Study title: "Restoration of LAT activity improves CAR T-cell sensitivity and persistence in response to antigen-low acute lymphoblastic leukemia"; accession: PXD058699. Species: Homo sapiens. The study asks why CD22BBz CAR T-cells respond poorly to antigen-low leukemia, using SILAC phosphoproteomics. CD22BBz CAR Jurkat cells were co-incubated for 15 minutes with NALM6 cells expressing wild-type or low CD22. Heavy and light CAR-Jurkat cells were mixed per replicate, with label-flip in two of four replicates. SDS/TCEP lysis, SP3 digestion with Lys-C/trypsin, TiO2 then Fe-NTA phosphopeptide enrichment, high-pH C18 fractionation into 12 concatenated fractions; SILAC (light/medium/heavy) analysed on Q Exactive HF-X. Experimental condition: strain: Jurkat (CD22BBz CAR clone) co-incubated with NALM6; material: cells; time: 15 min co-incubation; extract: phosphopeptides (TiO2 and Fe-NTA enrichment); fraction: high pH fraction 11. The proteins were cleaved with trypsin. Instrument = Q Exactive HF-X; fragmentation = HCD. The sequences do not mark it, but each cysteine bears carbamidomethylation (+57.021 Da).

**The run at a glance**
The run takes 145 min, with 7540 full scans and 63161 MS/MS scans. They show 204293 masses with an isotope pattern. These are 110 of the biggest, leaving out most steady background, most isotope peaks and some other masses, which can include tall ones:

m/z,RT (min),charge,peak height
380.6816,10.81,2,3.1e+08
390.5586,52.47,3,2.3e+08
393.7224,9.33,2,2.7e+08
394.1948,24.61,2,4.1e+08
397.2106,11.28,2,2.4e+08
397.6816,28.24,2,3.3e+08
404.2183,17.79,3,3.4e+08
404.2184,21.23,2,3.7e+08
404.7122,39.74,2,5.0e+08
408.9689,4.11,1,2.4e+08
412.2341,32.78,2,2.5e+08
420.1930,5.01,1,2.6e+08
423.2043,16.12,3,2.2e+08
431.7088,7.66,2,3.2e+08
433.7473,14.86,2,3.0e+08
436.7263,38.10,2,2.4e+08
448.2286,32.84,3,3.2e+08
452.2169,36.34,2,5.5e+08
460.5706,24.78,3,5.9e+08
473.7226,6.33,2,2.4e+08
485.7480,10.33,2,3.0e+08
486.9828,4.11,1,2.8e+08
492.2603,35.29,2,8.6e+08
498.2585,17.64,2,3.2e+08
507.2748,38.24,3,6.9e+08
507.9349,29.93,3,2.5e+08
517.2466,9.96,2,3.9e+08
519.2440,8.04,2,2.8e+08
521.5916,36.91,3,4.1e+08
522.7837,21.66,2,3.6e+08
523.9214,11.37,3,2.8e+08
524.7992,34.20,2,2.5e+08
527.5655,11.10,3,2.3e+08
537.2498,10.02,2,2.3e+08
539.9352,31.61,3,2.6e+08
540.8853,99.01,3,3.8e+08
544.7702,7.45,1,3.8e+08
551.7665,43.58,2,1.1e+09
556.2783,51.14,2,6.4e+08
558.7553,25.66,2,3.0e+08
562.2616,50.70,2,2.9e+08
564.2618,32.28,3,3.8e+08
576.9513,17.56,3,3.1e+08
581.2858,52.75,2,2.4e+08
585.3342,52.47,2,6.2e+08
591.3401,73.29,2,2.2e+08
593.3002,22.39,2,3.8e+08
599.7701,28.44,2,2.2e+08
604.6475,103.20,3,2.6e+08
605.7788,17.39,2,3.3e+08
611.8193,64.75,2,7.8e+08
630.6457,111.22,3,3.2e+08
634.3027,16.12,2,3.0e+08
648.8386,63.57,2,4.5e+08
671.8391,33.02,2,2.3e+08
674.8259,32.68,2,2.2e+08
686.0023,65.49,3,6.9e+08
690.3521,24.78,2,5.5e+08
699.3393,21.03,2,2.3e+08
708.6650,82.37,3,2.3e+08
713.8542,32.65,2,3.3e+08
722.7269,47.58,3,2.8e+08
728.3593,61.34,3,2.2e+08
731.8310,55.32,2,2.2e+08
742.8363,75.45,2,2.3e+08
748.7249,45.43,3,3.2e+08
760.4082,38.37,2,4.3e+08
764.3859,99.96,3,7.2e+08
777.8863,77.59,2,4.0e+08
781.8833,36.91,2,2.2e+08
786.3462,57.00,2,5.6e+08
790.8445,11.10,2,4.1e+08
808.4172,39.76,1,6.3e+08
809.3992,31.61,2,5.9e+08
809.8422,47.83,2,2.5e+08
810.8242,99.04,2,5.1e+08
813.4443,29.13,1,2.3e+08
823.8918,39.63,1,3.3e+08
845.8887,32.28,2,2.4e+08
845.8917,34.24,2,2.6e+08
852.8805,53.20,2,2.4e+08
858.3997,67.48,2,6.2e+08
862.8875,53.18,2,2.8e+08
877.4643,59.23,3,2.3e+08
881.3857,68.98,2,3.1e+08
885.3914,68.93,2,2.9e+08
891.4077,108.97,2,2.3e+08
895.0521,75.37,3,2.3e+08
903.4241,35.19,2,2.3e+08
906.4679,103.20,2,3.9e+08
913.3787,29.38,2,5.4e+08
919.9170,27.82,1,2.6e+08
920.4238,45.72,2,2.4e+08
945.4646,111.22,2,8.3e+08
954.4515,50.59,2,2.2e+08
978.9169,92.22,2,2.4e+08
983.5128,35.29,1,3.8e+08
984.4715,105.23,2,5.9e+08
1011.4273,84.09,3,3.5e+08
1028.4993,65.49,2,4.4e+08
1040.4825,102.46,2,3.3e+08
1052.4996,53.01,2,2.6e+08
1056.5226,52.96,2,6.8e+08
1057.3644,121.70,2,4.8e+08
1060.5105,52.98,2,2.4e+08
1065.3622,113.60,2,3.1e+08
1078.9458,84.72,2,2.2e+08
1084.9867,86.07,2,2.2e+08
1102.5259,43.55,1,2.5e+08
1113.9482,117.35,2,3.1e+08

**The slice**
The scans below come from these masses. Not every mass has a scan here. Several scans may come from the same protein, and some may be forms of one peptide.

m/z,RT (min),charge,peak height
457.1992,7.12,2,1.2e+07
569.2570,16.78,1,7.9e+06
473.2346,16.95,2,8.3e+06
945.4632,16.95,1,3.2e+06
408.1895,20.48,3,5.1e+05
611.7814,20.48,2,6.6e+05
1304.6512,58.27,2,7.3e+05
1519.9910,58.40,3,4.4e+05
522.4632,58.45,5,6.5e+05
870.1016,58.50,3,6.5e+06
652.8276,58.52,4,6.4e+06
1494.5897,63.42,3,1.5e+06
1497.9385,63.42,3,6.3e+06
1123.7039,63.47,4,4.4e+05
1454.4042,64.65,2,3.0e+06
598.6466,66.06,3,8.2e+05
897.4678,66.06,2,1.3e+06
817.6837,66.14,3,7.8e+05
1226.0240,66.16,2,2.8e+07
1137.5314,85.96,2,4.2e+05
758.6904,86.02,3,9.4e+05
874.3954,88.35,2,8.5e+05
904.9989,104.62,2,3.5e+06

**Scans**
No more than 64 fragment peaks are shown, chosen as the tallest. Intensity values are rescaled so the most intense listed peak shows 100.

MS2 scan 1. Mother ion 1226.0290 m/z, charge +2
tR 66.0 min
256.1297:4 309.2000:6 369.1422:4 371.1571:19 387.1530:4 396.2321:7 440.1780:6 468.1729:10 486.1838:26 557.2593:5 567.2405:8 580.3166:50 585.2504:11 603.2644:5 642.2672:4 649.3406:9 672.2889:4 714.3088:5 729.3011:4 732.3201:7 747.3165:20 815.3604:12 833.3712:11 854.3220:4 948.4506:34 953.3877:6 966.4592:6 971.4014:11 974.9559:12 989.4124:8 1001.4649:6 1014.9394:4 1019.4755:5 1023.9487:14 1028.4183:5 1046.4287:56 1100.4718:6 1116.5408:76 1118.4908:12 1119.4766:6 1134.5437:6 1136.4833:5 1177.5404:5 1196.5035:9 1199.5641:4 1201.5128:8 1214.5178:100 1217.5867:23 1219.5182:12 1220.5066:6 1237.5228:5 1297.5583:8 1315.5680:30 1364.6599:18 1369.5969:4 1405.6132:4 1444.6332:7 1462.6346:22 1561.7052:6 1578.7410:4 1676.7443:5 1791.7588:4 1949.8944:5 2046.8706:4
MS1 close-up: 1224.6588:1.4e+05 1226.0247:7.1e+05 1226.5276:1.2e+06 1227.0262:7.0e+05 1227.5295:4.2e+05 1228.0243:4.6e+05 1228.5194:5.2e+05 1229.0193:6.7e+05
Labelled peaks: 256.1297 int PGT; 309.2000 y2; 371.1571 int PGTD; 387.1530 b4-H2O; 396.2321 y3; 486.1838 int PGTDD; 580.3166 y5; 585.2504 int PGTDDV; 642.2672 b7-H2O; 649.3406 y6-H3PO4; 729.3011 y6-H2O; 747.3165 y6; 948.4506 y9-H3PO4; 971.4014 b10-H2O; 974.9559 y19-H3PO4^2+; 989.4124 b10; 1014.9394 y19-H2O^2+; 1019.4755 y10-H3PO4; 1023.9487 y19^2+; 1028.4183 y9-H2O; 1046.4287 y9; 1116.5408 y11-H3PO4; 1136.4833 b11; 1196.5035 y11-H2O; 1214.5178 y11; 1217.5867 y12-H3PO4; 1219.5182 b12-H2O; 1237.5228 b12; 1297.5583 y12-H2O; 1315.5680 y12; 1364.6599 y13-H3PO4; 1405.6132 b14; 1444.6332 y13-H2O; 1462.6346 y13; 1561.7052 y14; 1578.7410 y15-H3PO4; 1676.7443 y15; 1791.7588 y16; 2046.8706 y19
Match: ETSSPGTDDVFTPAPSDS(ph)PSSQR(+6)
Reliability: 90%
Other possibilities: -
From: Sodium/hydrogen exchanger 1 (SLC9A1, P19634)

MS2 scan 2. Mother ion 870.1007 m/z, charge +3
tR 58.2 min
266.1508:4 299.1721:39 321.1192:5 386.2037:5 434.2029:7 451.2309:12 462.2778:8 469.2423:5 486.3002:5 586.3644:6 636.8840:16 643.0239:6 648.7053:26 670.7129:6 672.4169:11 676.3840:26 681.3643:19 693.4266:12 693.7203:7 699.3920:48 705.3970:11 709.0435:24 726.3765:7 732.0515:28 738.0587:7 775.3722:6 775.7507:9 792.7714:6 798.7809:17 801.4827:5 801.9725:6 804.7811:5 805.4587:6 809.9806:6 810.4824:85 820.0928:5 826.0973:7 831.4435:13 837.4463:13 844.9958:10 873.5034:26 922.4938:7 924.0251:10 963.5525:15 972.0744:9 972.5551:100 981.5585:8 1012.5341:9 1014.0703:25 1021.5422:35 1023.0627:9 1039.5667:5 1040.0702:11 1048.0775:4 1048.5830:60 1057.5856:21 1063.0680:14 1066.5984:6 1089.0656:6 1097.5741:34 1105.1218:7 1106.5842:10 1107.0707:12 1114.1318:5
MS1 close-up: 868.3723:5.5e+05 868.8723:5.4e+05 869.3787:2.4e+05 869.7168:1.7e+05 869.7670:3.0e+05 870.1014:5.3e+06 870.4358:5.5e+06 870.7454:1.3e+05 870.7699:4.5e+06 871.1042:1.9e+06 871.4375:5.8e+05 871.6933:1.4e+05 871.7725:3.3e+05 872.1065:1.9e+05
Labelled peaks: 299.1721 b3; 386.2037 b4; 462.2778 y4; 469.2423 b5-H3PO4; 486.3002 y8^2+; 586.3644 y10^2+; 636.8840 y11^2+; 672.4169 y6; 693.4266 y12^2+; 801.4827 y14-H2O^2+; 801.9725 y14-NH3^2+; 810.4824 y14^2+; 837.4463 precursor-H3PO4^3+; 844.9958 y15-H3PO4^2+; 873.5034 y16-H3PO4^2+; 922.4938 y16^2+; 924.0251 y17-H3PO4^2+; 972.5551 y18-H3PO4^2+; 1012.5341 y18-H2O^2+; 1021.5422 y18^2+; 1063.0680 y19-H3PO4^2+; 1106.5842 y20-H3PO4^2+
Match: GQLST(ph)PTGS(ph)PHLTTVHR(+6)PLPPSR(+6)
Reliability: 98%
Other possibilities: -
From: Phosphatase and actin regulator 3 (PHACTR3, Q96KR7)

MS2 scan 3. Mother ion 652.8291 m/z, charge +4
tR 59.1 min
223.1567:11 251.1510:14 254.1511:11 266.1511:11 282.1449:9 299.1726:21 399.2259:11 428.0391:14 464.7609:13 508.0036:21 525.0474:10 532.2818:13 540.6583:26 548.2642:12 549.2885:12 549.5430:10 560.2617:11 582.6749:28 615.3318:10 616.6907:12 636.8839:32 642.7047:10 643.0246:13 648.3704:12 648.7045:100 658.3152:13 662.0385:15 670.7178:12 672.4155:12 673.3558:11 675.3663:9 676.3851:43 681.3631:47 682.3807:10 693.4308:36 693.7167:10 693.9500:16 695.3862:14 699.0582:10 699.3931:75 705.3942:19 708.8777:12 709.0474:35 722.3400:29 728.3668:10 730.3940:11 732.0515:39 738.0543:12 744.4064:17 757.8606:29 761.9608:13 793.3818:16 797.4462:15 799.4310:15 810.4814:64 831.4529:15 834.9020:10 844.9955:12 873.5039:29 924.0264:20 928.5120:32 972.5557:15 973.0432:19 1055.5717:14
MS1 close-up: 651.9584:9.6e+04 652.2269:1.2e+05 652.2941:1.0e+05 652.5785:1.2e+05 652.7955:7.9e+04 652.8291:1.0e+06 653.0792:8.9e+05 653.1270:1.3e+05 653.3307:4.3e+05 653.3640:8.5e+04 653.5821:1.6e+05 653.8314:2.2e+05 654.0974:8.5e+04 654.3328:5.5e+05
The same neutral mass as scan 2, at another charge. Shared peaks include scan 2's b3, y6, y11^2+, y12^2+ and y14^2+.
Labelled peaks: 282.1449 b3-NH3; 299.1726 b3; 540.6583 y14^3+; 615.3318 y16^3+; 636.8839 y11^2+; 672.4155 y6; 681.3631 y18^3+; 693.4308 y12^2+; 761.9608 y13^2+; 810.4814 y14^2+; 844.9955 y15-H3PO4^2+; 873.5039 y16-H3PO4^2+; 924.0264 y17-H3PO4^2+; 972.5557 y18-H3PO4^2+
Match: GQLST(ph)PTGS(ph)PHLTTVHR(+6)PLPPSR(+6)
Reliability: 60%
Other possibilities: GQLS(ph)TPTGS(ph)PHLTTVHR(+6)PLPPSR(+6) (25%)
From: Phosphatase and actin regulator 3 (PHACTR3, Q96KR7)

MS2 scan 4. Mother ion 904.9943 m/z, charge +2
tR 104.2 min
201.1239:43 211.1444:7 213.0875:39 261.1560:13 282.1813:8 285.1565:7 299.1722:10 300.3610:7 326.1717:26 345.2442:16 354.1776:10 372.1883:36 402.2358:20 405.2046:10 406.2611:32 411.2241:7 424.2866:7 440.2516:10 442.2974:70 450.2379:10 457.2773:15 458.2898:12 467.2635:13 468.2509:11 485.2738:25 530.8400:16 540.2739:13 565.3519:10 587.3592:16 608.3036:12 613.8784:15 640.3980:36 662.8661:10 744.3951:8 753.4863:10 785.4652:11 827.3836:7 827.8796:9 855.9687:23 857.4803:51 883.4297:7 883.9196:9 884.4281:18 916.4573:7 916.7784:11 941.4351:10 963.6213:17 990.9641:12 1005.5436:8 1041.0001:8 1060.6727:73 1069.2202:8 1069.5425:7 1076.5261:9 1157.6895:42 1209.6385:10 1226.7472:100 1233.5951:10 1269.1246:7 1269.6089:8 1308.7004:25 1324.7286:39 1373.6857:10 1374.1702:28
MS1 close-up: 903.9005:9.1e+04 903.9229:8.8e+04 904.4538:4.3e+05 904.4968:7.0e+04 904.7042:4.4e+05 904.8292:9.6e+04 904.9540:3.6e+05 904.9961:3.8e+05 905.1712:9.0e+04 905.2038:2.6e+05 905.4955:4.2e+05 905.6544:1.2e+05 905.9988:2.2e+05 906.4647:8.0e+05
Labelled peaks: 211.1444 int LP; 285.1565 int VGQ; 299.1722 int GQL; 345.2442 y3; 354.1776 b4-H2O; 372.1883 b4; 424.2866 y4-H2O; 442.2974 y4; 457.2773 a5; 467.2635 b5-H2O; 468.2509 b5-NH3; 485.2738 b5; 530.8400 y10^2+; 565.3519 y11-H3PO4^2+; 613.8784 y12-H3PO4^2+; 640.3980 y6; 662.8661 y12^2+; 753.4863 y7; 963.6213 y9; 1060.6727 y10; 1226.7472 y12-H3PO4; 1324.7286 y12
Match: SVGQLPS(ph)PPLLPTPPPK(+4)
Reliability: 90%
Other possibilities: -
From: Phosphatase and actin regulator 3 (PHACTR3, Q96KR7)

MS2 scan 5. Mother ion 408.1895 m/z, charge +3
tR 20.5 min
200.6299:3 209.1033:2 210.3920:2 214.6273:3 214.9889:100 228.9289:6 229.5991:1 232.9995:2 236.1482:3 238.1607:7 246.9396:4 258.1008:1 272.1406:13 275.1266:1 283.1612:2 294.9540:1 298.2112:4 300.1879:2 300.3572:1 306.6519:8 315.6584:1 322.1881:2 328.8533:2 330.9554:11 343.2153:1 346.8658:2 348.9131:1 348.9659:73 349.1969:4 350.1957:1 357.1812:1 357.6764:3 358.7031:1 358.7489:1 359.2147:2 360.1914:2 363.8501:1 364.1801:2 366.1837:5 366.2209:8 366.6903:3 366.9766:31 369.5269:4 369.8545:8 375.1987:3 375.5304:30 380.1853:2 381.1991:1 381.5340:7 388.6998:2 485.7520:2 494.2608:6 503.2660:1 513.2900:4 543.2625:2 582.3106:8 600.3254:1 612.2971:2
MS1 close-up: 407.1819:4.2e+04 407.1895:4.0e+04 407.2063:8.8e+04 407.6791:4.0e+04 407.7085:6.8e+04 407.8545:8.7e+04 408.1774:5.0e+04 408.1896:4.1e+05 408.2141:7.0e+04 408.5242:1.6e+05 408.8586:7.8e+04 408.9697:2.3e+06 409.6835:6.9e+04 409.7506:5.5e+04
Labelled peaks: 214.6273 b3^2+; 238.1607 y2; 272.1406 b4^2+; 283.1612 b2-NH3; 300.1879 b2; 306.6519 b5-H3PO4^2+; 349.1969 y3-NH3; 366.2209 y3; 375.5304 precursor-H3PO4^3+; 380.1853 b6-H3PO4^2+; 494.2608 y8-H3PO4^2+; 513.2900 y4; 582.3106 y5-H3PO4; 612.2971 b5-H3PO4
Match: HR(+6)QDS(ph)FQGR(+6)
Reliability: 99%
Other possibilities: -
From: Phosphatase and actin regulator 3 (PHACTR3, Q96KR7)

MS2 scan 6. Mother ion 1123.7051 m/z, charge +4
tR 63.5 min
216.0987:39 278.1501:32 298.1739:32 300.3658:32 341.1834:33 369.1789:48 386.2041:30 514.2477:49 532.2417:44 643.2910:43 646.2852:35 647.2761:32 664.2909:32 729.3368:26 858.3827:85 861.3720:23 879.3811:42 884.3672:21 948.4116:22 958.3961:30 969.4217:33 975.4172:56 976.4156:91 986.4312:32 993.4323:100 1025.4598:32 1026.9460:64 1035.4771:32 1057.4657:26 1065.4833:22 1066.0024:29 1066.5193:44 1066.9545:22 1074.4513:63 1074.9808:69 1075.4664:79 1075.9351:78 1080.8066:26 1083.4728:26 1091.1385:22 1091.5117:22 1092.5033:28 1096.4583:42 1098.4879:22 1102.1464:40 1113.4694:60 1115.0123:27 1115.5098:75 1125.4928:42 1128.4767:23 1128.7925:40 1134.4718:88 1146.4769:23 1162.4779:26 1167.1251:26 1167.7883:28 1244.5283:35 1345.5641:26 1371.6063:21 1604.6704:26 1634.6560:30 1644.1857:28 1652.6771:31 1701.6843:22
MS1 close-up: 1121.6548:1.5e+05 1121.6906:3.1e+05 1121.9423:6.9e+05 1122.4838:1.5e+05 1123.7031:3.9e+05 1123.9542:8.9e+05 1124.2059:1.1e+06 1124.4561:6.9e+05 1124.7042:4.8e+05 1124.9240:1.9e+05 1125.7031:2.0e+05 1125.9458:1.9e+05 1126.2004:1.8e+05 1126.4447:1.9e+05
Labelled peaks: 216.0987 b2; 298.1739 y2; 369.1789 b4-NH3; 386.2041 b4; 514.2477 y4; 532.2417 b5-NH3; 643.2910 y5; 646.2852 b6-H2O; 647.2761 b6-NH3; 664.2909 b6; 858.3827 y7; 861.3720 b8-H2O; 879.3811 b8; 969.4217 y8-NH3; 975.4172 b9-H2O; 976.4156 b9-NH3; 986.4312 y8; 993.4323 b9; 1167.1251 y29^3+; 1244.5283 y10; 1345.5641 y11; 1652.6771 y28-H3PO4^2+
Match: QSGLYDSQNPPTVNNCAQDR(+6)ES(ph)PDGS(ph)YTEEQSQESEM(ox)K(+4)
Reliability: 45%
Other possibilities: QSGLYDSQNPPT(ph)VNNCAQDR(+6)ES(ph)PDGSYTEEQSQESEM(ox)K(+4) (25%); QSGLYDSQNPPT(ph)VNNCAQDR(+6)ESPDGS(ph)YTEEQSQESEM(ox)K(+4) (5%)
From: Formin-binding protein 1 (FNBP1, Q96RU3), if the peptide is right

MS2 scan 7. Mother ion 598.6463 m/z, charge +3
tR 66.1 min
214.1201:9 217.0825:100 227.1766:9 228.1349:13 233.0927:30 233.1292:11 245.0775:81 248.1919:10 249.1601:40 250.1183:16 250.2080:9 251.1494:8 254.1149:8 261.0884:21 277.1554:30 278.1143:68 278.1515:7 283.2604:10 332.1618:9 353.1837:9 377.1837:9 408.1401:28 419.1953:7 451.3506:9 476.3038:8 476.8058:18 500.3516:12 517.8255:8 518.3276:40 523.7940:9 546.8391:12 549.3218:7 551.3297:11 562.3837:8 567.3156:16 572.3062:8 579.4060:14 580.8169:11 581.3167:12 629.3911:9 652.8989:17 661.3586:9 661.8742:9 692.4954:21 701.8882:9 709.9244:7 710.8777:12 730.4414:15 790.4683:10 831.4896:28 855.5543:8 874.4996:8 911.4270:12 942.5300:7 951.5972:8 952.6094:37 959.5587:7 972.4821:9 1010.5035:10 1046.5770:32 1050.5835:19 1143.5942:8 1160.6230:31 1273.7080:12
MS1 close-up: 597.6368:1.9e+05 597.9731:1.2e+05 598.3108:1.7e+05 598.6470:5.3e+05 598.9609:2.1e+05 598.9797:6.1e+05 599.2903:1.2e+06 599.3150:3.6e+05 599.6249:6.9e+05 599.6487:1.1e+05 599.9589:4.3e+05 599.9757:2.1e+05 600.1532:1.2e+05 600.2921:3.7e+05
Labelled peaks: 217.0825 a2; 245.0775 b2; 250.2080 y2; 408.1401 b3; 500.3516 y4; 523.7940 y9^2+; 572.3062 y10-NH3^2+; 580.8169 y10^2+; 581.3167 y10^2+ iso1; 629.3911 y5; 730.4414 y6; 831.4896 y7; 942.5300 y8-NH3; 959.5587 y8; 1046.5770 y9; 1143.5942 y10-NH3; 1160.6230 y10; 1273.7080 y11
Match: DEYLINSQTTEHIVK(+4)
Reliability: 99%
Other possibilities: -
From: Isoleucine--tRNA ligase, mitochondrial (IARS2, Q9NSE4)

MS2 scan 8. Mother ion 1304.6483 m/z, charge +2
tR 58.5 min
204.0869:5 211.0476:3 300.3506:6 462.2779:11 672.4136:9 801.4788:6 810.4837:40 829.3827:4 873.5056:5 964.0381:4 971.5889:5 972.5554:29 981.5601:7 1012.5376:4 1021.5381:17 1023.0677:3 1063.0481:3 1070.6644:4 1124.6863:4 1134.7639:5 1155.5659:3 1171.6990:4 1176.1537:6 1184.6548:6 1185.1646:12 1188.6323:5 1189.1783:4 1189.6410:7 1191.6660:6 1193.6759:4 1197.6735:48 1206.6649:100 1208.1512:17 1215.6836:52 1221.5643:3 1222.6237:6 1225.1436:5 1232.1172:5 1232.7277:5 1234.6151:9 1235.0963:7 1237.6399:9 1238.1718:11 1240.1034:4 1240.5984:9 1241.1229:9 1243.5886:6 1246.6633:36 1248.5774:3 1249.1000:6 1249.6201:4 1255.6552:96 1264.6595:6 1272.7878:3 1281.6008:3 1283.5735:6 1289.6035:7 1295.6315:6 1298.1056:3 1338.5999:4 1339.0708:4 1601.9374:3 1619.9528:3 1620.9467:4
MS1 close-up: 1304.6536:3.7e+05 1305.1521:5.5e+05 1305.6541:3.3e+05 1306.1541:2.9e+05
The same neutral mass as scan 2, in a different charge state and at about the same time. Recurring here: that scan's y4, y6, y14^2+ and y18^2+.
Labelled peaks: 462.2779 y4; 672.4136 y6; 801.4788 y14-H2O^2+; 810.4837 y14^2+; 873.5056 y16-H3PO4^2+; 971.5889 y8; 972.5554 y18-H3PO4^2+; 1012.5376 y18-H2O^2+; 1021.5381 y18^2+; 1063.0481 y19-H3PO4^2+; 1070.6644 y9; 1155.5659 y20^2+; 1171.6990 y10; 1255.6552 precursor-H3PO4^2+; 1295.6315 precursor-H2O^2+; 1601.9374 y14-H2O; 1619.9528 y14; 1620.9467 y14 iso1
Match: GQLST(ph)PTGS(ph)PHLTTVHR(+6)PLPPSR(+6)
Reliability: 70%
Other possibilities: GQLS(ph)TPTGS(ph)PHLTTVHR(+6)PLPPSR(+6) (20%)
From: Phosphatase and actin regulator 3 (PHACTR3, Q96KR7)

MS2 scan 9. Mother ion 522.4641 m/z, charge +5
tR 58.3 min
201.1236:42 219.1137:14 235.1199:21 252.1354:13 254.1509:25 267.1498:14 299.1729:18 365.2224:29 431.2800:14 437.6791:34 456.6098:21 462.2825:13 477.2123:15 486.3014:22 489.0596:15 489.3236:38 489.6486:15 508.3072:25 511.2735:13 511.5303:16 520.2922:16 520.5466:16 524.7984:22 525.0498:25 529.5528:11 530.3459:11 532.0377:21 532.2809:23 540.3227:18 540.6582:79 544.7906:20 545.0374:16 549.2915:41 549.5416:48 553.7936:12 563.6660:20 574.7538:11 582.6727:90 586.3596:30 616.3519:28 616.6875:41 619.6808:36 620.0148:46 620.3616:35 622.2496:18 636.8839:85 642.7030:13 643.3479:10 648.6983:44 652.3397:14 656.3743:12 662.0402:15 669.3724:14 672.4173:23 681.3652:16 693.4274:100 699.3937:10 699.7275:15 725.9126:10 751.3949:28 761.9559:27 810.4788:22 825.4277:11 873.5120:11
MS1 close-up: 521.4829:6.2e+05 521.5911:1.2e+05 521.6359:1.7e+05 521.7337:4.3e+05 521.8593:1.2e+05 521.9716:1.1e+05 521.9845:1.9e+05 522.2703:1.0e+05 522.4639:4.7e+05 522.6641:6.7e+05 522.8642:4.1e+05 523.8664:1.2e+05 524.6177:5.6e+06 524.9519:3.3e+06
The same neutral mass as scan 2, at another charge and at about the same time. Shared peaks include that scan's b3, y4, y6, y8^2+, y10^2+, y11^2+, y12^2+ and y14^2+.
Labelled peaks: 299.1729 b3; 365.2224 y3; 462.2825 y4; 486.3014 y8^2+; 508.3072 y13^3+; 540.6582 y14^3+; 586.3596 y10^2+; 636.8839 y11^2+; 672.4173 y6; 681.3652 y18^3+; 693.4274 y12^2+; 761.9559 y13^2+; 810.4788 y14^2+; 873.5120 y16-H3PO4^2+
Match: GQLST(ph)PTGS(ph)PHLTTVHR(+6)PLPPSR(+6)
Reliability: 55%
Other possibilities: GQLS(ph)TPTGS(ph)PHLTTVHR(+6)PLPPSR(+6) (20%); GQLSTPT(ph)GS(ph)PHLTTVHR(+6)PLPPSR(+6) (15%)
From: Phosphatase and actin regulator 3 (PHACTR3, Q96KR7)

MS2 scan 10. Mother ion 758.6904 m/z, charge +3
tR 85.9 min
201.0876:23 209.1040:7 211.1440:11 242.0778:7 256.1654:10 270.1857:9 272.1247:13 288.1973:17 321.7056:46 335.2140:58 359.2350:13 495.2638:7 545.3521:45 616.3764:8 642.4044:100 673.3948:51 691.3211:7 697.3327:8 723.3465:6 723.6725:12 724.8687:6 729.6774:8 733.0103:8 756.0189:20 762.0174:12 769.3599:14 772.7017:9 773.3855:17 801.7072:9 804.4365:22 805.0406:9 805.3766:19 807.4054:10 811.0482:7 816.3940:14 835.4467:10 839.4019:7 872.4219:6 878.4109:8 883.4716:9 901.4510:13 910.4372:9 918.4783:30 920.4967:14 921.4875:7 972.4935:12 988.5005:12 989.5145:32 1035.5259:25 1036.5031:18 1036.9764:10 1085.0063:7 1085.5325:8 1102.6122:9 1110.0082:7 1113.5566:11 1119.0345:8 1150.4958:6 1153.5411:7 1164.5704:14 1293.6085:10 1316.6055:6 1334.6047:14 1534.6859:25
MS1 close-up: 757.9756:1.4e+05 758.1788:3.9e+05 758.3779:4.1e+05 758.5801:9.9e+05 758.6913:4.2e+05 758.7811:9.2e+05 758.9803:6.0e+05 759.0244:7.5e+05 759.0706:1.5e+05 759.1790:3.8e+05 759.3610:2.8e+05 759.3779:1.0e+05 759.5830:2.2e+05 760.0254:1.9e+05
Labelled peaks: 201.0876 b2; 211.1440 int PL; 272.1247 b3; 321.7056 y6^2+; 335.2140 y3; 545.3521 y5; 642.4044 y6; 883.4716 y9-H3PO4; 920.4967 b8; 988.5005 y18-H3PO4^2+; 1035.5259 b9; 1164.5704 b10; 1293.6085 b11; 1534.6859 b14-H3PO4
Match: AEALMR(+6)ELDEEGS(ph)DPPLPGR(+6)
Reliability: 99%
Other possibilities: -
From: Protein cholesin (CHLSN, Q9BRJ6)

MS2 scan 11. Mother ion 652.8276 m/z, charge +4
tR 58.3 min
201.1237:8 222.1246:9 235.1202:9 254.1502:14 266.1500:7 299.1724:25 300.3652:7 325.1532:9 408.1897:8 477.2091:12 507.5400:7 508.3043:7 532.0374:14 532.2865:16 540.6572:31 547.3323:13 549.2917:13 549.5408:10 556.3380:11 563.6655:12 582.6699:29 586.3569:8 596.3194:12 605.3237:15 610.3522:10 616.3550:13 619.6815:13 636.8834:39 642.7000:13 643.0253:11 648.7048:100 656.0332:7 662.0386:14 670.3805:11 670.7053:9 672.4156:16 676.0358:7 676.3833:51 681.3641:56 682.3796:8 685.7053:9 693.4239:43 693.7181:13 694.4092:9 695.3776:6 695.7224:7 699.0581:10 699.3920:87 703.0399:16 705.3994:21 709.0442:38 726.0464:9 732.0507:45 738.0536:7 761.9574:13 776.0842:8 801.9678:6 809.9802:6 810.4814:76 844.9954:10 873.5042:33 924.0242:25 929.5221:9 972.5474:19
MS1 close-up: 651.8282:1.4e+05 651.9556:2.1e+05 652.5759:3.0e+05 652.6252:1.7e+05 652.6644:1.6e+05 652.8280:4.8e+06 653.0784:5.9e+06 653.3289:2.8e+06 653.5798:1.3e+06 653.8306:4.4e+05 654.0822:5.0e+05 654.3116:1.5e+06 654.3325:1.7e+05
The same neutral mass as scan 2, in a different charge state and at about the same time. Shared peaks include scan 2's b3, y6, y10^2+, y11^2+, y12^2+ and y14^2+.
Labelled peaks: 299.1724 b3; 508.3043 y13^3+; 540.6572 y14^3+; 586.3569 y10^2+; 596.3194 y15^3+; 636.8834 y11^2+; 672.4156 y6; 681.3641 y18^3+; 693.4239 y12^2+; 761.9574 y13^2+; 801.9678 y14-NH3^2+; 810.4814 y14^2+; 844.9954 y15-H3PO4^2+; 873.5042 y16-H3PO4^2+; 924.0242 y17-H3PO4^2+; 972.5474 y18-H3PO4^2+
Match: GQLST(ph)PTGS(ph)PHLTTVHR(+6)PLPPSR(+6)
Reliability: 65%
Other possibilities: GQLS(ph)TPTGS(ph)PHLTTVHR(+6)PLPPSR(+6) (30%)
From: Phosphatase and actin regulator 3 (PHACTR3, Q96KR7)

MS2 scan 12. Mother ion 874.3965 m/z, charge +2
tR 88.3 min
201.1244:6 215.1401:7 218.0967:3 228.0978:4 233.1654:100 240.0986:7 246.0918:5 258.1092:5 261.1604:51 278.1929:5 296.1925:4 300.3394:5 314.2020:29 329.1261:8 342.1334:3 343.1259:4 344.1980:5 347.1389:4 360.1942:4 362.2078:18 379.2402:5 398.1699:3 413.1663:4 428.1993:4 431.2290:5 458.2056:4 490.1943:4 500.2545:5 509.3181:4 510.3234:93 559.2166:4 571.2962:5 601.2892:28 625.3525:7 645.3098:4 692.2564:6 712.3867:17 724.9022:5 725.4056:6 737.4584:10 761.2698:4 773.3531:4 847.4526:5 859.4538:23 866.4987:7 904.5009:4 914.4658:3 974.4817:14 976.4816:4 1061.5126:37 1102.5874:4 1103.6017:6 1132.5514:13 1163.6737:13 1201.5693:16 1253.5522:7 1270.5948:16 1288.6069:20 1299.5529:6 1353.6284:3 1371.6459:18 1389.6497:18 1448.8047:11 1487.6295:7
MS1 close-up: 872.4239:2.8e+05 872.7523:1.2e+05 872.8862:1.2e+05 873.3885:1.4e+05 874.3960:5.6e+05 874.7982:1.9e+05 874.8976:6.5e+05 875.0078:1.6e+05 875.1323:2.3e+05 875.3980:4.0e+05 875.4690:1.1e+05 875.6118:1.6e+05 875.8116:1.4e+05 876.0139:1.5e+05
Labelled peaks: 215.1401 int IT; 233.1654 a2; 261.1604 b2; 296.1925 y2-H2O; 314.2020 y2; 344.1980 b3-H2O; 360.1942 int PVY; 362.2078 b3; 431.2290 b4-H2O; 510.3234 y4; 601.2892 y11-H3PO4^2+; 625.3525 y5; 712.3867 y6; 859.4538 y7; 974.4817 y8; 1061.5126 y9; 1132.5514 y10; 1201.5693 y11-H3PO4; 1288.6069 y12-H3PO4; 1299.5529 y11; 1389.6497 y13-H3PO4; 1487.6295 y13
Match: FITSS(ph)ASDFSDPVYK(+4)
Reliability: 99%
Other possibilities: -
From: 3'-5' exoribonuclease 1 (ERI1, Q8IV48)

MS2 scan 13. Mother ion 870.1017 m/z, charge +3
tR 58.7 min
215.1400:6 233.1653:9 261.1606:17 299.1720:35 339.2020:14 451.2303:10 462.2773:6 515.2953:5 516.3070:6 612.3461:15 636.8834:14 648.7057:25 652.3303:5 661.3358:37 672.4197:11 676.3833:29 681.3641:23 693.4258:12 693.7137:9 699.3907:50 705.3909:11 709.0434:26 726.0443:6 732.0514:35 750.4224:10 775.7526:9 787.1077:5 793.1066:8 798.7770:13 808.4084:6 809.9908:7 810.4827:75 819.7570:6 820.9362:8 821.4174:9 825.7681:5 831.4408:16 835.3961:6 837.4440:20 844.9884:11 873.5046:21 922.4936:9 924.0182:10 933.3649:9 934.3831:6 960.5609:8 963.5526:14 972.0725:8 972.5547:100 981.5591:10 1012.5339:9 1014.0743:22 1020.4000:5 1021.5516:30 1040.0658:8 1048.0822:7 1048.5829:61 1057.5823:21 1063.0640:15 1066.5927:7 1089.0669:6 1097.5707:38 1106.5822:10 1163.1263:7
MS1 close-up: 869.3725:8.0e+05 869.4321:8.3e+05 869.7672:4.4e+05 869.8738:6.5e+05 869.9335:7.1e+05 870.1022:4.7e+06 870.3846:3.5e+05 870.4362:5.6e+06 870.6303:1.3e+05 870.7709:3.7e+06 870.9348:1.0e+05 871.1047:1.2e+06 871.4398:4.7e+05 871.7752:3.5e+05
Same precursor as scan 2 and at about the same time. Shared peaks include scan 2's b3, y4, y6, y11^2+, y12^2+, y14^2+, y16^2+ and y18^2+.
Labelled peaks: 299.1720 b3; 462.2773 y4; 636.8834 y11^2+; 672.4197 y6; 693.4258 y12^2+; 808.4084 y21^3+; 810.4827 y14^2+; 837.4440 precursor-H3PO4^3+; 844.9884 y15-H3PO4^2+; 873.5046 y16-H3PO4^2+; 922.4936 y16^2+; 972.5547 y18-H3PO4^2+; 1012.5339 y18-H2O^2+; 1021.5516 y18^2+; 1063.0640 y19-H3PO4^2+; 1106.5822 y20-H3PO4^2+; 1163.1263 y21-H3PO4^2+
Match: GQLST(ph)PTGS(ph)PHLTTVHR(+6)PLPPSR(+6)
Reliability: 95%
Other possibilities: -
From: Phosphatase and actin regulator 3 (PHACTR3, Q96KR7)

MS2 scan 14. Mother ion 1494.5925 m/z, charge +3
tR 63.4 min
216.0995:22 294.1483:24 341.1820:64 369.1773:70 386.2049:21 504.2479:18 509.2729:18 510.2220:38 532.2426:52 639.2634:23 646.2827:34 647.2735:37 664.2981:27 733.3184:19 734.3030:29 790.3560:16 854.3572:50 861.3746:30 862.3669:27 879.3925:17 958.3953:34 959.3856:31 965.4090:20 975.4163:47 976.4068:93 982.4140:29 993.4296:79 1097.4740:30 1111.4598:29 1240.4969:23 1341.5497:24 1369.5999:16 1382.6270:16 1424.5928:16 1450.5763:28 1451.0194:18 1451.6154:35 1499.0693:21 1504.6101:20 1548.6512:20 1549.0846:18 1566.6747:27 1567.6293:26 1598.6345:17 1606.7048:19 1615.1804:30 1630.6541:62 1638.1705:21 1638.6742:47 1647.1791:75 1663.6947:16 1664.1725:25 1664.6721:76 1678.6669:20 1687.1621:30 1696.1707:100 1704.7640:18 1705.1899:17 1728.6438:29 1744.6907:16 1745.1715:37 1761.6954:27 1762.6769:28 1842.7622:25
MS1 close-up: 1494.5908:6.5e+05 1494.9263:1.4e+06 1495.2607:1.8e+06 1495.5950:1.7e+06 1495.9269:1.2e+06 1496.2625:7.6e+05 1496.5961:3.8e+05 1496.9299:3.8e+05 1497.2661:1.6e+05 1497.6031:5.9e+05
Labelled peaks: 216.0995 b2; 294.1483 y2; 369.1773 b4-NH3; 386.2049 b4; 509.2729 int PPTVN; 510.2220 y4; 532.2426 b5-NH3; 639.2634 y5; 646.2827 b6-H2O; 647.2735 b6-NH3; 664.2981 b6; 733.3184 b7-H2O; 734.3030 b7-NH3; 790.3560 y7-CH4SO; 854.3572 y7; 861.3746 b8-H2O; 862.3669 b8-NH3; 879.3925 b8; 975.4163 b9-H2O; 976.4068 b9-NH3; 982.4140 y8; 993.4296 b9; 1111.4598 y9; 1240.4969 y10; 1341.5497 y11; 1499.0693 y25-H3PO4^2+; 1504.6101 y12; 1630.6541 y14-H3PO4; 1696.1707 y29-H3PO4^2+; 1728.6438 y14; 1745.1715 y29^2+; 1842.7622 y16-H3PO4
Match: QSGLYDSQNPPTVNNCAQDRES(ph)PDGS(ph)YTEEQSQESEM(ox)K
Reliability: 90%
Other possibilities: -
From: Formin-binding protein 1 (FNBP1, Q96RU3)

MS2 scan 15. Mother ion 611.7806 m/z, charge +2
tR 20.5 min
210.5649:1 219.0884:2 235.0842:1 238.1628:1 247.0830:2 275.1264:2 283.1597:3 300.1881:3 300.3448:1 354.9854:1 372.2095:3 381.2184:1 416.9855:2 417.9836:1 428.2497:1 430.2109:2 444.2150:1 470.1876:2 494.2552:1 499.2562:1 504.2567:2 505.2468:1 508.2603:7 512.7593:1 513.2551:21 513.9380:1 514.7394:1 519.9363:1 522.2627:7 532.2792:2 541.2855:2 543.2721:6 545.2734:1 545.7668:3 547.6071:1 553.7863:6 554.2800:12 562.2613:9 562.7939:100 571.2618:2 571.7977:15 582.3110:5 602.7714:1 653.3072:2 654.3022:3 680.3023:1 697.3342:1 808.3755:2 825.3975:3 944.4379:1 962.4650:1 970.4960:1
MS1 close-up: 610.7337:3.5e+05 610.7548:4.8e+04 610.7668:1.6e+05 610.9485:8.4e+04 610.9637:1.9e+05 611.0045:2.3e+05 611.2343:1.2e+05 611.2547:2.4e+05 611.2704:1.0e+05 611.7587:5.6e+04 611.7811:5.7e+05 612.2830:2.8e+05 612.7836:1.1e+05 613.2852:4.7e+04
Labelled peaks: 238.1628 y2; 283.1597 b2-NH3; 300.1881 b2; 428.2497 b3; 444.2150 b7-H3PO4^2+; 494.2552 y8-H3PO4^2+; 543.2721 b4; 562.7939 precursor-H3PO4^2+; 582.3110 y5-H3PO4; 602.7714 precursor-H2O^2+; 697.3342 y6-H3PO4; 825.3975 y7-H3PO4; 944.4379 b8-H3PO4
Match: HR(+6)QDS(ph)FQGR(+6)
Reliability: 90%
Other possibilities: -
From: Phosphatase and actin regulator 3 (PHACTR3, Q96KR7)

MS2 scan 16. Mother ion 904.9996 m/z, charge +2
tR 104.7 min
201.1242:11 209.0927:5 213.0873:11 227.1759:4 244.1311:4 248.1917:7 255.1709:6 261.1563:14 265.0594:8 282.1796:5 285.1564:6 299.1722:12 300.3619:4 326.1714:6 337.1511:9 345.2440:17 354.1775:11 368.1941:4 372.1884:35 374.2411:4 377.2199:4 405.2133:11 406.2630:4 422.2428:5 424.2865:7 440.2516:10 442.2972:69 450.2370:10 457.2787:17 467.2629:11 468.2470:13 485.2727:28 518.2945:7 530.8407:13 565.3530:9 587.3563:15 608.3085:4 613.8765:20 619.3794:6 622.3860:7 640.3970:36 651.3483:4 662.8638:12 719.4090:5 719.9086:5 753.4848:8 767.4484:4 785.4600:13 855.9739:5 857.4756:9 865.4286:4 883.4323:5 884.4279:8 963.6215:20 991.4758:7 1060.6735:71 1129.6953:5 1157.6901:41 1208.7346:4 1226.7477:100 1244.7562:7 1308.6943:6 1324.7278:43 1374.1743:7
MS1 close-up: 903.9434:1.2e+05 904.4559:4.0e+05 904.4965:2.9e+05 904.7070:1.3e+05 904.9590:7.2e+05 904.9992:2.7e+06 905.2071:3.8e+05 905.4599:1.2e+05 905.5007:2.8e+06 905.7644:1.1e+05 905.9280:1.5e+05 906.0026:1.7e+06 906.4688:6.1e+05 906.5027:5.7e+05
The same precursor as scan 4 and at about the same time. The peaks in common include that scan's y4, y6, y7, y9, y10, y10^2+, y12 and y12^2+.
Labelled peaks: 227.1759 int LL; 244.1311 b3; 248.1917 y2; 265.0594 int PS(ph); 285.1564 int VGQ; 299.1722 int GQL; 345.2440 y3; 354.1775 b4-H2O; 372.1884 b4; 424.2865 y4-H2O; 442.2972 y4; 457.2787 a5; 467.2629 b5-H2O; 468.2470 b5-NH3; 485.2727 b5; 530.8407 y10^2+; 565.3530 y11-H3PO4^2+; 613.8765 y12-H3PO4^2+; 619.3794 int PPLLPT; 622.3860 y6-H2O; 640.3970 y6; 651.3483 b7-H3PO4; 662.8638 y12^2+; 719.4090 y13^2+; 719.9086 y13^2+ iso1; 753.4848 y7; 963.6215 y9; 1060.6735 y10; 1129.6953 y11-H3PO4; 1226.7477 y12-H3PO4; 1324.7278 y12
Match: SVGQLPS(ph)PPLLPTPPPK(+4)
Reliability: 99%
Other possibilities: -
From: Phosphatase and actin regulator 3 (PHACTR3, Q96KR7)

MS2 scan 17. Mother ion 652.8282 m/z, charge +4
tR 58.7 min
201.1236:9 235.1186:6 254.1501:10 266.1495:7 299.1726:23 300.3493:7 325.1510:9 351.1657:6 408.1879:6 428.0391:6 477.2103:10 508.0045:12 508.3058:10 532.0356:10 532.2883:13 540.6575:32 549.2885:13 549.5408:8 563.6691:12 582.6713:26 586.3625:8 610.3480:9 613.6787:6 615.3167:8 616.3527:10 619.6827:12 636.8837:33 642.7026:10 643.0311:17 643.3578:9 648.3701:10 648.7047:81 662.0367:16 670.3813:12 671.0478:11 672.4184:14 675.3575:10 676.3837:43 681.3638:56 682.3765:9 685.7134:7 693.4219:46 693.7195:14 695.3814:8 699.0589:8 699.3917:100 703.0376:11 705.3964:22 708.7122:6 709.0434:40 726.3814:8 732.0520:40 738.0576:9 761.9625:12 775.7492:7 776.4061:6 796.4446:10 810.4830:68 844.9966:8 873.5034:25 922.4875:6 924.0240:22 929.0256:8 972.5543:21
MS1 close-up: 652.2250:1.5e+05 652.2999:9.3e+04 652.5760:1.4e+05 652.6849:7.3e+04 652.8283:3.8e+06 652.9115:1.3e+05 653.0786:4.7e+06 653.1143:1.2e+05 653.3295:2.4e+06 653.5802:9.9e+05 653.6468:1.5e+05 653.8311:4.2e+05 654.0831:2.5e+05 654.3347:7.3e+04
The same neutral mass as scan 13, in a different charge state and at about the same time. Recurring here: scan 13's b3, y6, y11^2+, y12^2+, y14^2+ and y16^2+.
Labelled peaks: 299.1726 b3; 508.3058 y13^3+; 540.6575 y14^3+; 586.3625 y10^2+; 636.8837 y11^2+; 672.4184 y6; 681.3638 y18^3+; 693.4219 y12^2+; 761.9625 y13^2+; 810.4830 y14^2+; 844.9966 y15-H3PO4^2+; 873.5034 y16-H3PO4^2+; 922.4875 y16^2+; 924.0240 y17-H3PO4^2+; 972.5543 y18-H3PO4^2+
Match: GQLST(ph)PTGS(ph)PHLTTVHR(+6)PLPPSR(+6)
Reliability: 70%
Other possibilities: GQLS(ph)TPTGS(ph)PHLTTVHR(+6)PLPPSR(+6) (30%)
From: Phosphatase and actin regulator 3 (PHACTR3, Q96KR7)

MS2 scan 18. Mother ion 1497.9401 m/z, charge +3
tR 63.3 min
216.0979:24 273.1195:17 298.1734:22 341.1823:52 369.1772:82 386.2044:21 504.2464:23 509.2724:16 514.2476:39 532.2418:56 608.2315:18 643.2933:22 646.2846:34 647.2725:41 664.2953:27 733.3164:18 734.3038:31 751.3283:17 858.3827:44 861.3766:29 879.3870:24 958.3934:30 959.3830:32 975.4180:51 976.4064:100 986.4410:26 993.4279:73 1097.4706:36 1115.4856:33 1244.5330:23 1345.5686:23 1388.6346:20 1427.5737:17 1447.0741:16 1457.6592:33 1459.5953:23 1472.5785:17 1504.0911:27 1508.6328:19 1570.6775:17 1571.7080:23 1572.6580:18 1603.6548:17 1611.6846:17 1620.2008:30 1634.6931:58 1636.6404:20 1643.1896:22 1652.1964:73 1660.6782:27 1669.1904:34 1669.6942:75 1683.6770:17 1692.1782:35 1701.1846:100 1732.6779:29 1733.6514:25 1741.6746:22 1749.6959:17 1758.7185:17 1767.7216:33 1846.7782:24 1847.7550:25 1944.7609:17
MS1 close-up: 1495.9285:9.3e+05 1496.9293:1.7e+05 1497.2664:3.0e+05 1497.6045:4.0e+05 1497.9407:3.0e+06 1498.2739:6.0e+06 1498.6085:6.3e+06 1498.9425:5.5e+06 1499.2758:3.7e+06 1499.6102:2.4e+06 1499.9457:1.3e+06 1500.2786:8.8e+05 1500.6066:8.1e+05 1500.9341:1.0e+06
Relative to scan 14, the neutral mass is about 10.04 Da heavier. Recurring here: that scan's b2, b4, b6, b8 and b9.
Labelled peaks: 216.0979 b2; 273.1195 b3; 298.1734 y2; 369.1772 b4-NH3; 386.2044 b4; 509.2724 int PPTVN; 514.2476 y4; 532.2418 b5-NH3; 643.2933 y5; 646.2846 b6-H2O; 647.2725 b6-NH3; 664.2953 b6; 733.3164 b7-H2O; 734.3038 b7-NH3; 751.3283 b7; 858.3827 y7; 861.3766 b8-H2O; 879.3870 b8; 975.4180 b9-H2O; 976.4064 b9-NH3; 986.4410 y8; 993.4279 b9; 1097.4706 y9-H2O; 1115.4856 y9; 1244.5330 y10; 1345.5686 y11; 1447.0741 y24-H3PO4^2+; 1504.0911 y25-H3PO4^2+; 1508.6328 y12; 1634.6931 y14-H3PO4; 1701.1846 y29-H3PO4^2+; 1741.6746 y29-NH3^2+; 1749.6959 y15-H3PO4
Match: QSGLYDSQNPPTVNNCAQDR(+6)ES(ph)PDGS(ph)YTEEQSQESEM(ox)K(+4)
Reliability: 98%
Other possibilities: -
From: Formin-binding protein 1 (FNBP1, Q96RU3)

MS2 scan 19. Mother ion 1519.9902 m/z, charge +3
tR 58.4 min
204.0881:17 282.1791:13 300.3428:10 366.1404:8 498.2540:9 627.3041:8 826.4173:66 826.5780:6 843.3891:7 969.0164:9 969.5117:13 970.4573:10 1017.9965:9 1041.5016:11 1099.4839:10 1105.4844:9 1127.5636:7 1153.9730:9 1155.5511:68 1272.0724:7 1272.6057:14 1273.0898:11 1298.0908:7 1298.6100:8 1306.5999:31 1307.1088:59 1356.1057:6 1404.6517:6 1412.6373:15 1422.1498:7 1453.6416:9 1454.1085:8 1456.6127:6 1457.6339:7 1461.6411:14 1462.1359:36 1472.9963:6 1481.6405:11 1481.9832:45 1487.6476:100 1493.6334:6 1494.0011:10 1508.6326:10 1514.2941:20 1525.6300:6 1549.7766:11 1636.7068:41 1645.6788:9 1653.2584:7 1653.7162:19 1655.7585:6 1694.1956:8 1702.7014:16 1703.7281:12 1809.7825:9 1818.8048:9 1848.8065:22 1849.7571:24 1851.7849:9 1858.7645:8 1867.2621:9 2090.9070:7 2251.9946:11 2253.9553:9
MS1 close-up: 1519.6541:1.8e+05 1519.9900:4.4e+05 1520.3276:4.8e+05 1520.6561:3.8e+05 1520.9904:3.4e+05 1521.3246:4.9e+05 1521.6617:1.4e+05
Labelled peaks: 282.1791 y2; 498.2540 y4; 627.3041 y5; 826.4173 b7; 970.4573 y8; 1041.5016 b9; 1099.4839 y9; 1127.5636 a10; 1153.9730 y19^2+; 1155.5511 b10; 1272.0724 b22^2+; 1306.5999 b23-H3PO4^2+; 1307.1088 b23-H3PO4^2+ iso1; 1412.6373 b25-H3PO4^2+; 1461.6411 b25^2+; 1462.1359 b25^2+ iso1; 1481.6405 b26-NH3^2+; 1514.2941 precursor-NH3^3+; 1549.7766 b14; 1636.7068 y14; 1809.7825 b32-H3PO4^2+; 1848.8065 y16; 1849.7571 b32-H2O^2+; 1858.7645 b32^2+; 2090.9070 y36^2+; 2251.9946 b20
Match: R(+6)QSGLYDSQNPPTVNNCAQDR(+6)ES(ph)PDGSYTEEQSQESEMK(+4)
Reliability: 90%
Other possibilities: -
From: Formin-binding protein 1 (FNBP1, Q96RU3)

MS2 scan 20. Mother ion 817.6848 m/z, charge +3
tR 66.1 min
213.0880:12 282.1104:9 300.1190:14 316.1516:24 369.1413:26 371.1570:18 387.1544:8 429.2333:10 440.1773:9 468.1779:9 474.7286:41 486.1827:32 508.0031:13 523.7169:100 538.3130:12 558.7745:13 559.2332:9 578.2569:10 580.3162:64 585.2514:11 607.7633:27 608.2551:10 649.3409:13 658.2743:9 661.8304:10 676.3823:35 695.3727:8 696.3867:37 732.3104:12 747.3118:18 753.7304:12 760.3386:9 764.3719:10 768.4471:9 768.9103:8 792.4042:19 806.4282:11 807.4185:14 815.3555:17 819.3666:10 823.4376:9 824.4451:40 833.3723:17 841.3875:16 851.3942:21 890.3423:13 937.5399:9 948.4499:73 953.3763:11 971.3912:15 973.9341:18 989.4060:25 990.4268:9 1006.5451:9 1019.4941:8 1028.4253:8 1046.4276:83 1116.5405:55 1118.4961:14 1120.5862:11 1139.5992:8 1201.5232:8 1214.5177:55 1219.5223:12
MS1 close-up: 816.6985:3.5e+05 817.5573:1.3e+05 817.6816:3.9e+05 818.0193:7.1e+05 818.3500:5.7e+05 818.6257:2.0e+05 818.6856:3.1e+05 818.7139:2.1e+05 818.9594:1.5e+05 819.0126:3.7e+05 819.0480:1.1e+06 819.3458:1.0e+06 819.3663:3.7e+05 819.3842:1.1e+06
Same neutral mass as scan 1, in a different charge state and at about the same time. Shared peaks include that scan's b10, y5, y6, y9 and y11.
Labelled peaks: 213.0880 b2-H2O; 300.1190 b3-H2O; 371.1570 int PGTD; 387.1544 b4-H2O; 474.7286 y9-H3PO4^2+; 486.1827 int PGTDD; 523.7169 y9^2+; 558.7745 y11-H3PO4^2+; 559.2332 b6; 580.3162 y5; 585.2514 int PGTDDV; 607.7633 y11^2+; 649.3409 y6-H3PO4; 747.3118 y6; 764.3719 y7-H3PO4; 851.3942 y8-H3PO4; 890.3423 b9; 948.4499 y9-H3PO4; 971.3912 b10-H2O; 989.4060 b10; 1019.4941 y10-H3PO4; 1028.4253 y9-H2O; 1046.4276 y9; 1116.5405 y11-H3PO4; 1214.5177 y11; 1219.5223 b12-H2O
Match: ETSSPGTDDVFTPAPSDS(ph)PSSQR(+6)
Reliability: 98%
Other possibilities: -
From: Sodium/hydrogen exchanger 1 (SLC9A1, P19634)

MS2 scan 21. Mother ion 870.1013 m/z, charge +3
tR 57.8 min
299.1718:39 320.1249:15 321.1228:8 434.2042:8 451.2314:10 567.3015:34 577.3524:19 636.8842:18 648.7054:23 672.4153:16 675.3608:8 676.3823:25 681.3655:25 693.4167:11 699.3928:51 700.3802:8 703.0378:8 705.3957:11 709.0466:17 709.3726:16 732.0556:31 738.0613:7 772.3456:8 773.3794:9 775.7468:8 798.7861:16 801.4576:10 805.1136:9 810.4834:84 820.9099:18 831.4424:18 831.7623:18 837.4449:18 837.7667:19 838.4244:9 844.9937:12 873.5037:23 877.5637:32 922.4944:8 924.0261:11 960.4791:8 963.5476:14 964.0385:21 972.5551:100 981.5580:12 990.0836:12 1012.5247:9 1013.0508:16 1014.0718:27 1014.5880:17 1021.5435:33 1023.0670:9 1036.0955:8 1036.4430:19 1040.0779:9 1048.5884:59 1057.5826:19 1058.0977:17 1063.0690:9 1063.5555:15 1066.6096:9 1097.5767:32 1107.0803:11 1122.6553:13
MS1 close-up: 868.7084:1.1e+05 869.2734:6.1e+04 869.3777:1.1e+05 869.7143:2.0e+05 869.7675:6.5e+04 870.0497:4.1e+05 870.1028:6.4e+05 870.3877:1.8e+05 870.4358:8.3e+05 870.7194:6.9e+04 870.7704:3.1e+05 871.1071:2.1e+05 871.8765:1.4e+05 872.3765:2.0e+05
Same precursor as scan 13. Recurring here: that scan's b3, y6, y11^2+, y14^2+, y16^2+ and y18^2+.
Labelled peaks: 299.1718 b3; 577.3524 y10-H2O^2+; 636.8842 y11^2+; 672.4153 y6; 810.4834 y14^2+; 837.4449 precursor-H3PO4^3+; 844.9937 y15-H3PO4^2+; 873.5037 y16-H3PO4^2+; 922.4944 y16^2+; 924.0261 y17-H3PO4^2+; 972.5551 y18-H3PO4^2+; 1021.5435 y18^2+; 1063.0690 y19-H3PO4^2+
Match: GQLST(ph)PTGS(ph)PHLTTVHR(+6)PLPPSR(+6)
Reliability: 75%
Other possibilities: GQLS(ph)TPTGS(ph)PHLTTVHR(+6)PLPPSR(+6) (10%)
From: Phosphatase and actin regulator 3 (PHACTR3, Q96KR7)

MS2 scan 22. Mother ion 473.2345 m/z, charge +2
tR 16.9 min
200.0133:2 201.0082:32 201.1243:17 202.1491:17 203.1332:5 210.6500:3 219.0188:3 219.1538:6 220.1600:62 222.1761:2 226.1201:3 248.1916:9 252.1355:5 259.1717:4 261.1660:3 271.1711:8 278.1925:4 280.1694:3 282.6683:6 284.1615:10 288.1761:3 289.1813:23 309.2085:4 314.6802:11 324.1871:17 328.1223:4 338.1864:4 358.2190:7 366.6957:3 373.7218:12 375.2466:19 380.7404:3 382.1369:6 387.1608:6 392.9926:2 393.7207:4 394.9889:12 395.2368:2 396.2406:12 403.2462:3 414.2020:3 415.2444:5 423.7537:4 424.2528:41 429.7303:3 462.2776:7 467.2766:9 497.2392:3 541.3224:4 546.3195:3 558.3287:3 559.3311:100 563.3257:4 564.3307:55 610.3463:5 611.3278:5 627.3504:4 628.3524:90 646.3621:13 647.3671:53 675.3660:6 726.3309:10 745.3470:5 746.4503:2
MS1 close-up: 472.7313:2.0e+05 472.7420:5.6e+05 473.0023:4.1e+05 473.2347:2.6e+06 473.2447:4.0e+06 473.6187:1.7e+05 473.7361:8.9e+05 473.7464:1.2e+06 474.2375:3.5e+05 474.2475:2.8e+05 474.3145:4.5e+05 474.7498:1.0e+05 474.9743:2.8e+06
Labelled peaks: 201.1243 b2; 222.1761 y2; 282.6683 y6^2+; 284.1615 b3-H3PO4; 309.2085 y3; 324.1871 y7-H3PO4^2+; 373.7218 y8-H3PO4^2+; 382.1369 b3; 396.2406 y4; 414.2020 y8-NH3^2+; 467.2766 y5; 546.3195 y6-H2O; 564.3307 y6; 647.3671 y7-H3PO4; 745.3470 y7
Match: TVT(ph)PASSAK(+4)
Reliability: 99%
Other possibilities: -
From: Dihydropyrimidinase-related protein 2 (DPYSL2, Q16555)

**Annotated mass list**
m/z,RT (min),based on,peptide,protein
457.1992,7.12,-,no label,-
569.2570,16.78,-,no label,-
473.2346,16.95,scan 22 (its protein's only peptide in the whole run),TVT(ph)PASSAK(+4),DPYSL2 (rests on one peptide)
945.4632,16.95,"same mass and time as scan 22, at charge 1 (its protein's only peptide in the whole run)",TVT(ph)PASSAK(+4),DPYSL2 (rests on one peptide)
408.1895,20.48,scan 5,HR(+6)QDS(ph)FQGR(+6),PHACTR3
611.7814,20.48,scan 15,HR(+6)QDS(ph)FQGR(+6),PHACTR3
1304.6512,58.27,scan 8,GQLST(ph)PTGS(ph)PHLTTVHR(+6)PLPPSR(+6) (site uncertain),PHACTR3
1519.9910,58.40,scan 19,R(+6)QSGLYDSQNPPTVNNCAQDR(+6)ES(ph)PDGSYTEEQSQESEMK(+4),FNBP1
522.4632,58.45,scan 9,GQLST(ph)PTGS(ph)PHLTTVHR(+6)PLPPSR(+6) (site uncertain),PHACTR3
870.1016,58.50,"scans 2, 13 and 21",GQLST(ph)PTGS(ph)PHLTTVHR(+6)PLPPSR(+6),PHACTR3
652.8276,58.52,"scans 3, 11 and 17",GQLST(ph)PTGS(ph)PHLTTVHR(+6)PLPPSR(+6) (site uncertain),PHACTR3
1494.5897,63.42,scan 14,QSGLYDSQNPPTVNNCAQDRES(ph)PDGS(ph)YTEEQSQESEM(ox)K,FNBP1
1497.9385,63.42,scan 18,QSGLYDSQNPPTVNNCAQDR(+6)ES(ph)PDGS(ph)YTEEQSQESEM(ox)K(+4),FNBP1
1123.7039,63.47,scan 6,QSGLYDSQNPPTVNNCAQDR(+6)ES(ph)PDGS(ph)YTEEQSQESEM(ox)K(+4) (only a guess),"FNBP1, if the peptide is right"
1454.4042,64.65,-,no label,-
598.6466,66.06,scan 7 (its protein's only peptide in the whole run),DEYLINSQTTEHIVK(+4),IARS2 (rests on one peptide)
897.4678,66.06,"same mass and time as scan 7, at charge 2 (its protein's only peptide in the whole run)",DEYLINSQTTEHIVK(+4),IARS2 (rests on one peptide)
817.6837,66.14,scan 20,ETSSPGTDDVFTPAPSDS(ph)PSSQR(+6),SLC9A1
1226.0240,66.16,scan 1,ETSSPGTDDVFTPAPSDS(ph)PSSQR(+6),SLC9A1
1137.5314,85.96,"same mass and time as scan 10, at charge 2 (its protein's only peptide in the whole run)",AEALMR(+6)ELDEEGS(ph)DPPLPGR(+6),CHLSN (rests on one peptide)
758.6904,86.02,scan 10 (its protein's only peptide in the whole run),AEALMR(+6)ELDEEGS(ph)DPPLPGR(+6),CHLSN (rests on one peptide)
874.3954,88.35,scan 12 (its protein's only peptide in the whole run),FITSS(ph)ASDFSDPVYK(+4),ERI1 (rests on one peptide)
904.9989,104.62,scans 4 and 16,SVGQLPS(ph)PPLLPTPPPK(+4),PHACTR3

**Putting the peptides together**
- Scans 2, 3, 4, 5, 8, 9, 11, 13, 15, 16, 17 and 21: 3 peptides of Phosphatase and actin regulator 3 (PHACTR3, Q96KR7). These scans cover residues 224-240, 270-292 and 305-313 of its 559 residues.
- Scans 14, 18 and 19: 2 peptides of Formin-binding protein 1 (FNBP1, Q96RU3). These scans cover residues 495-533 of its 617 residues. Scan 6 may belong here too.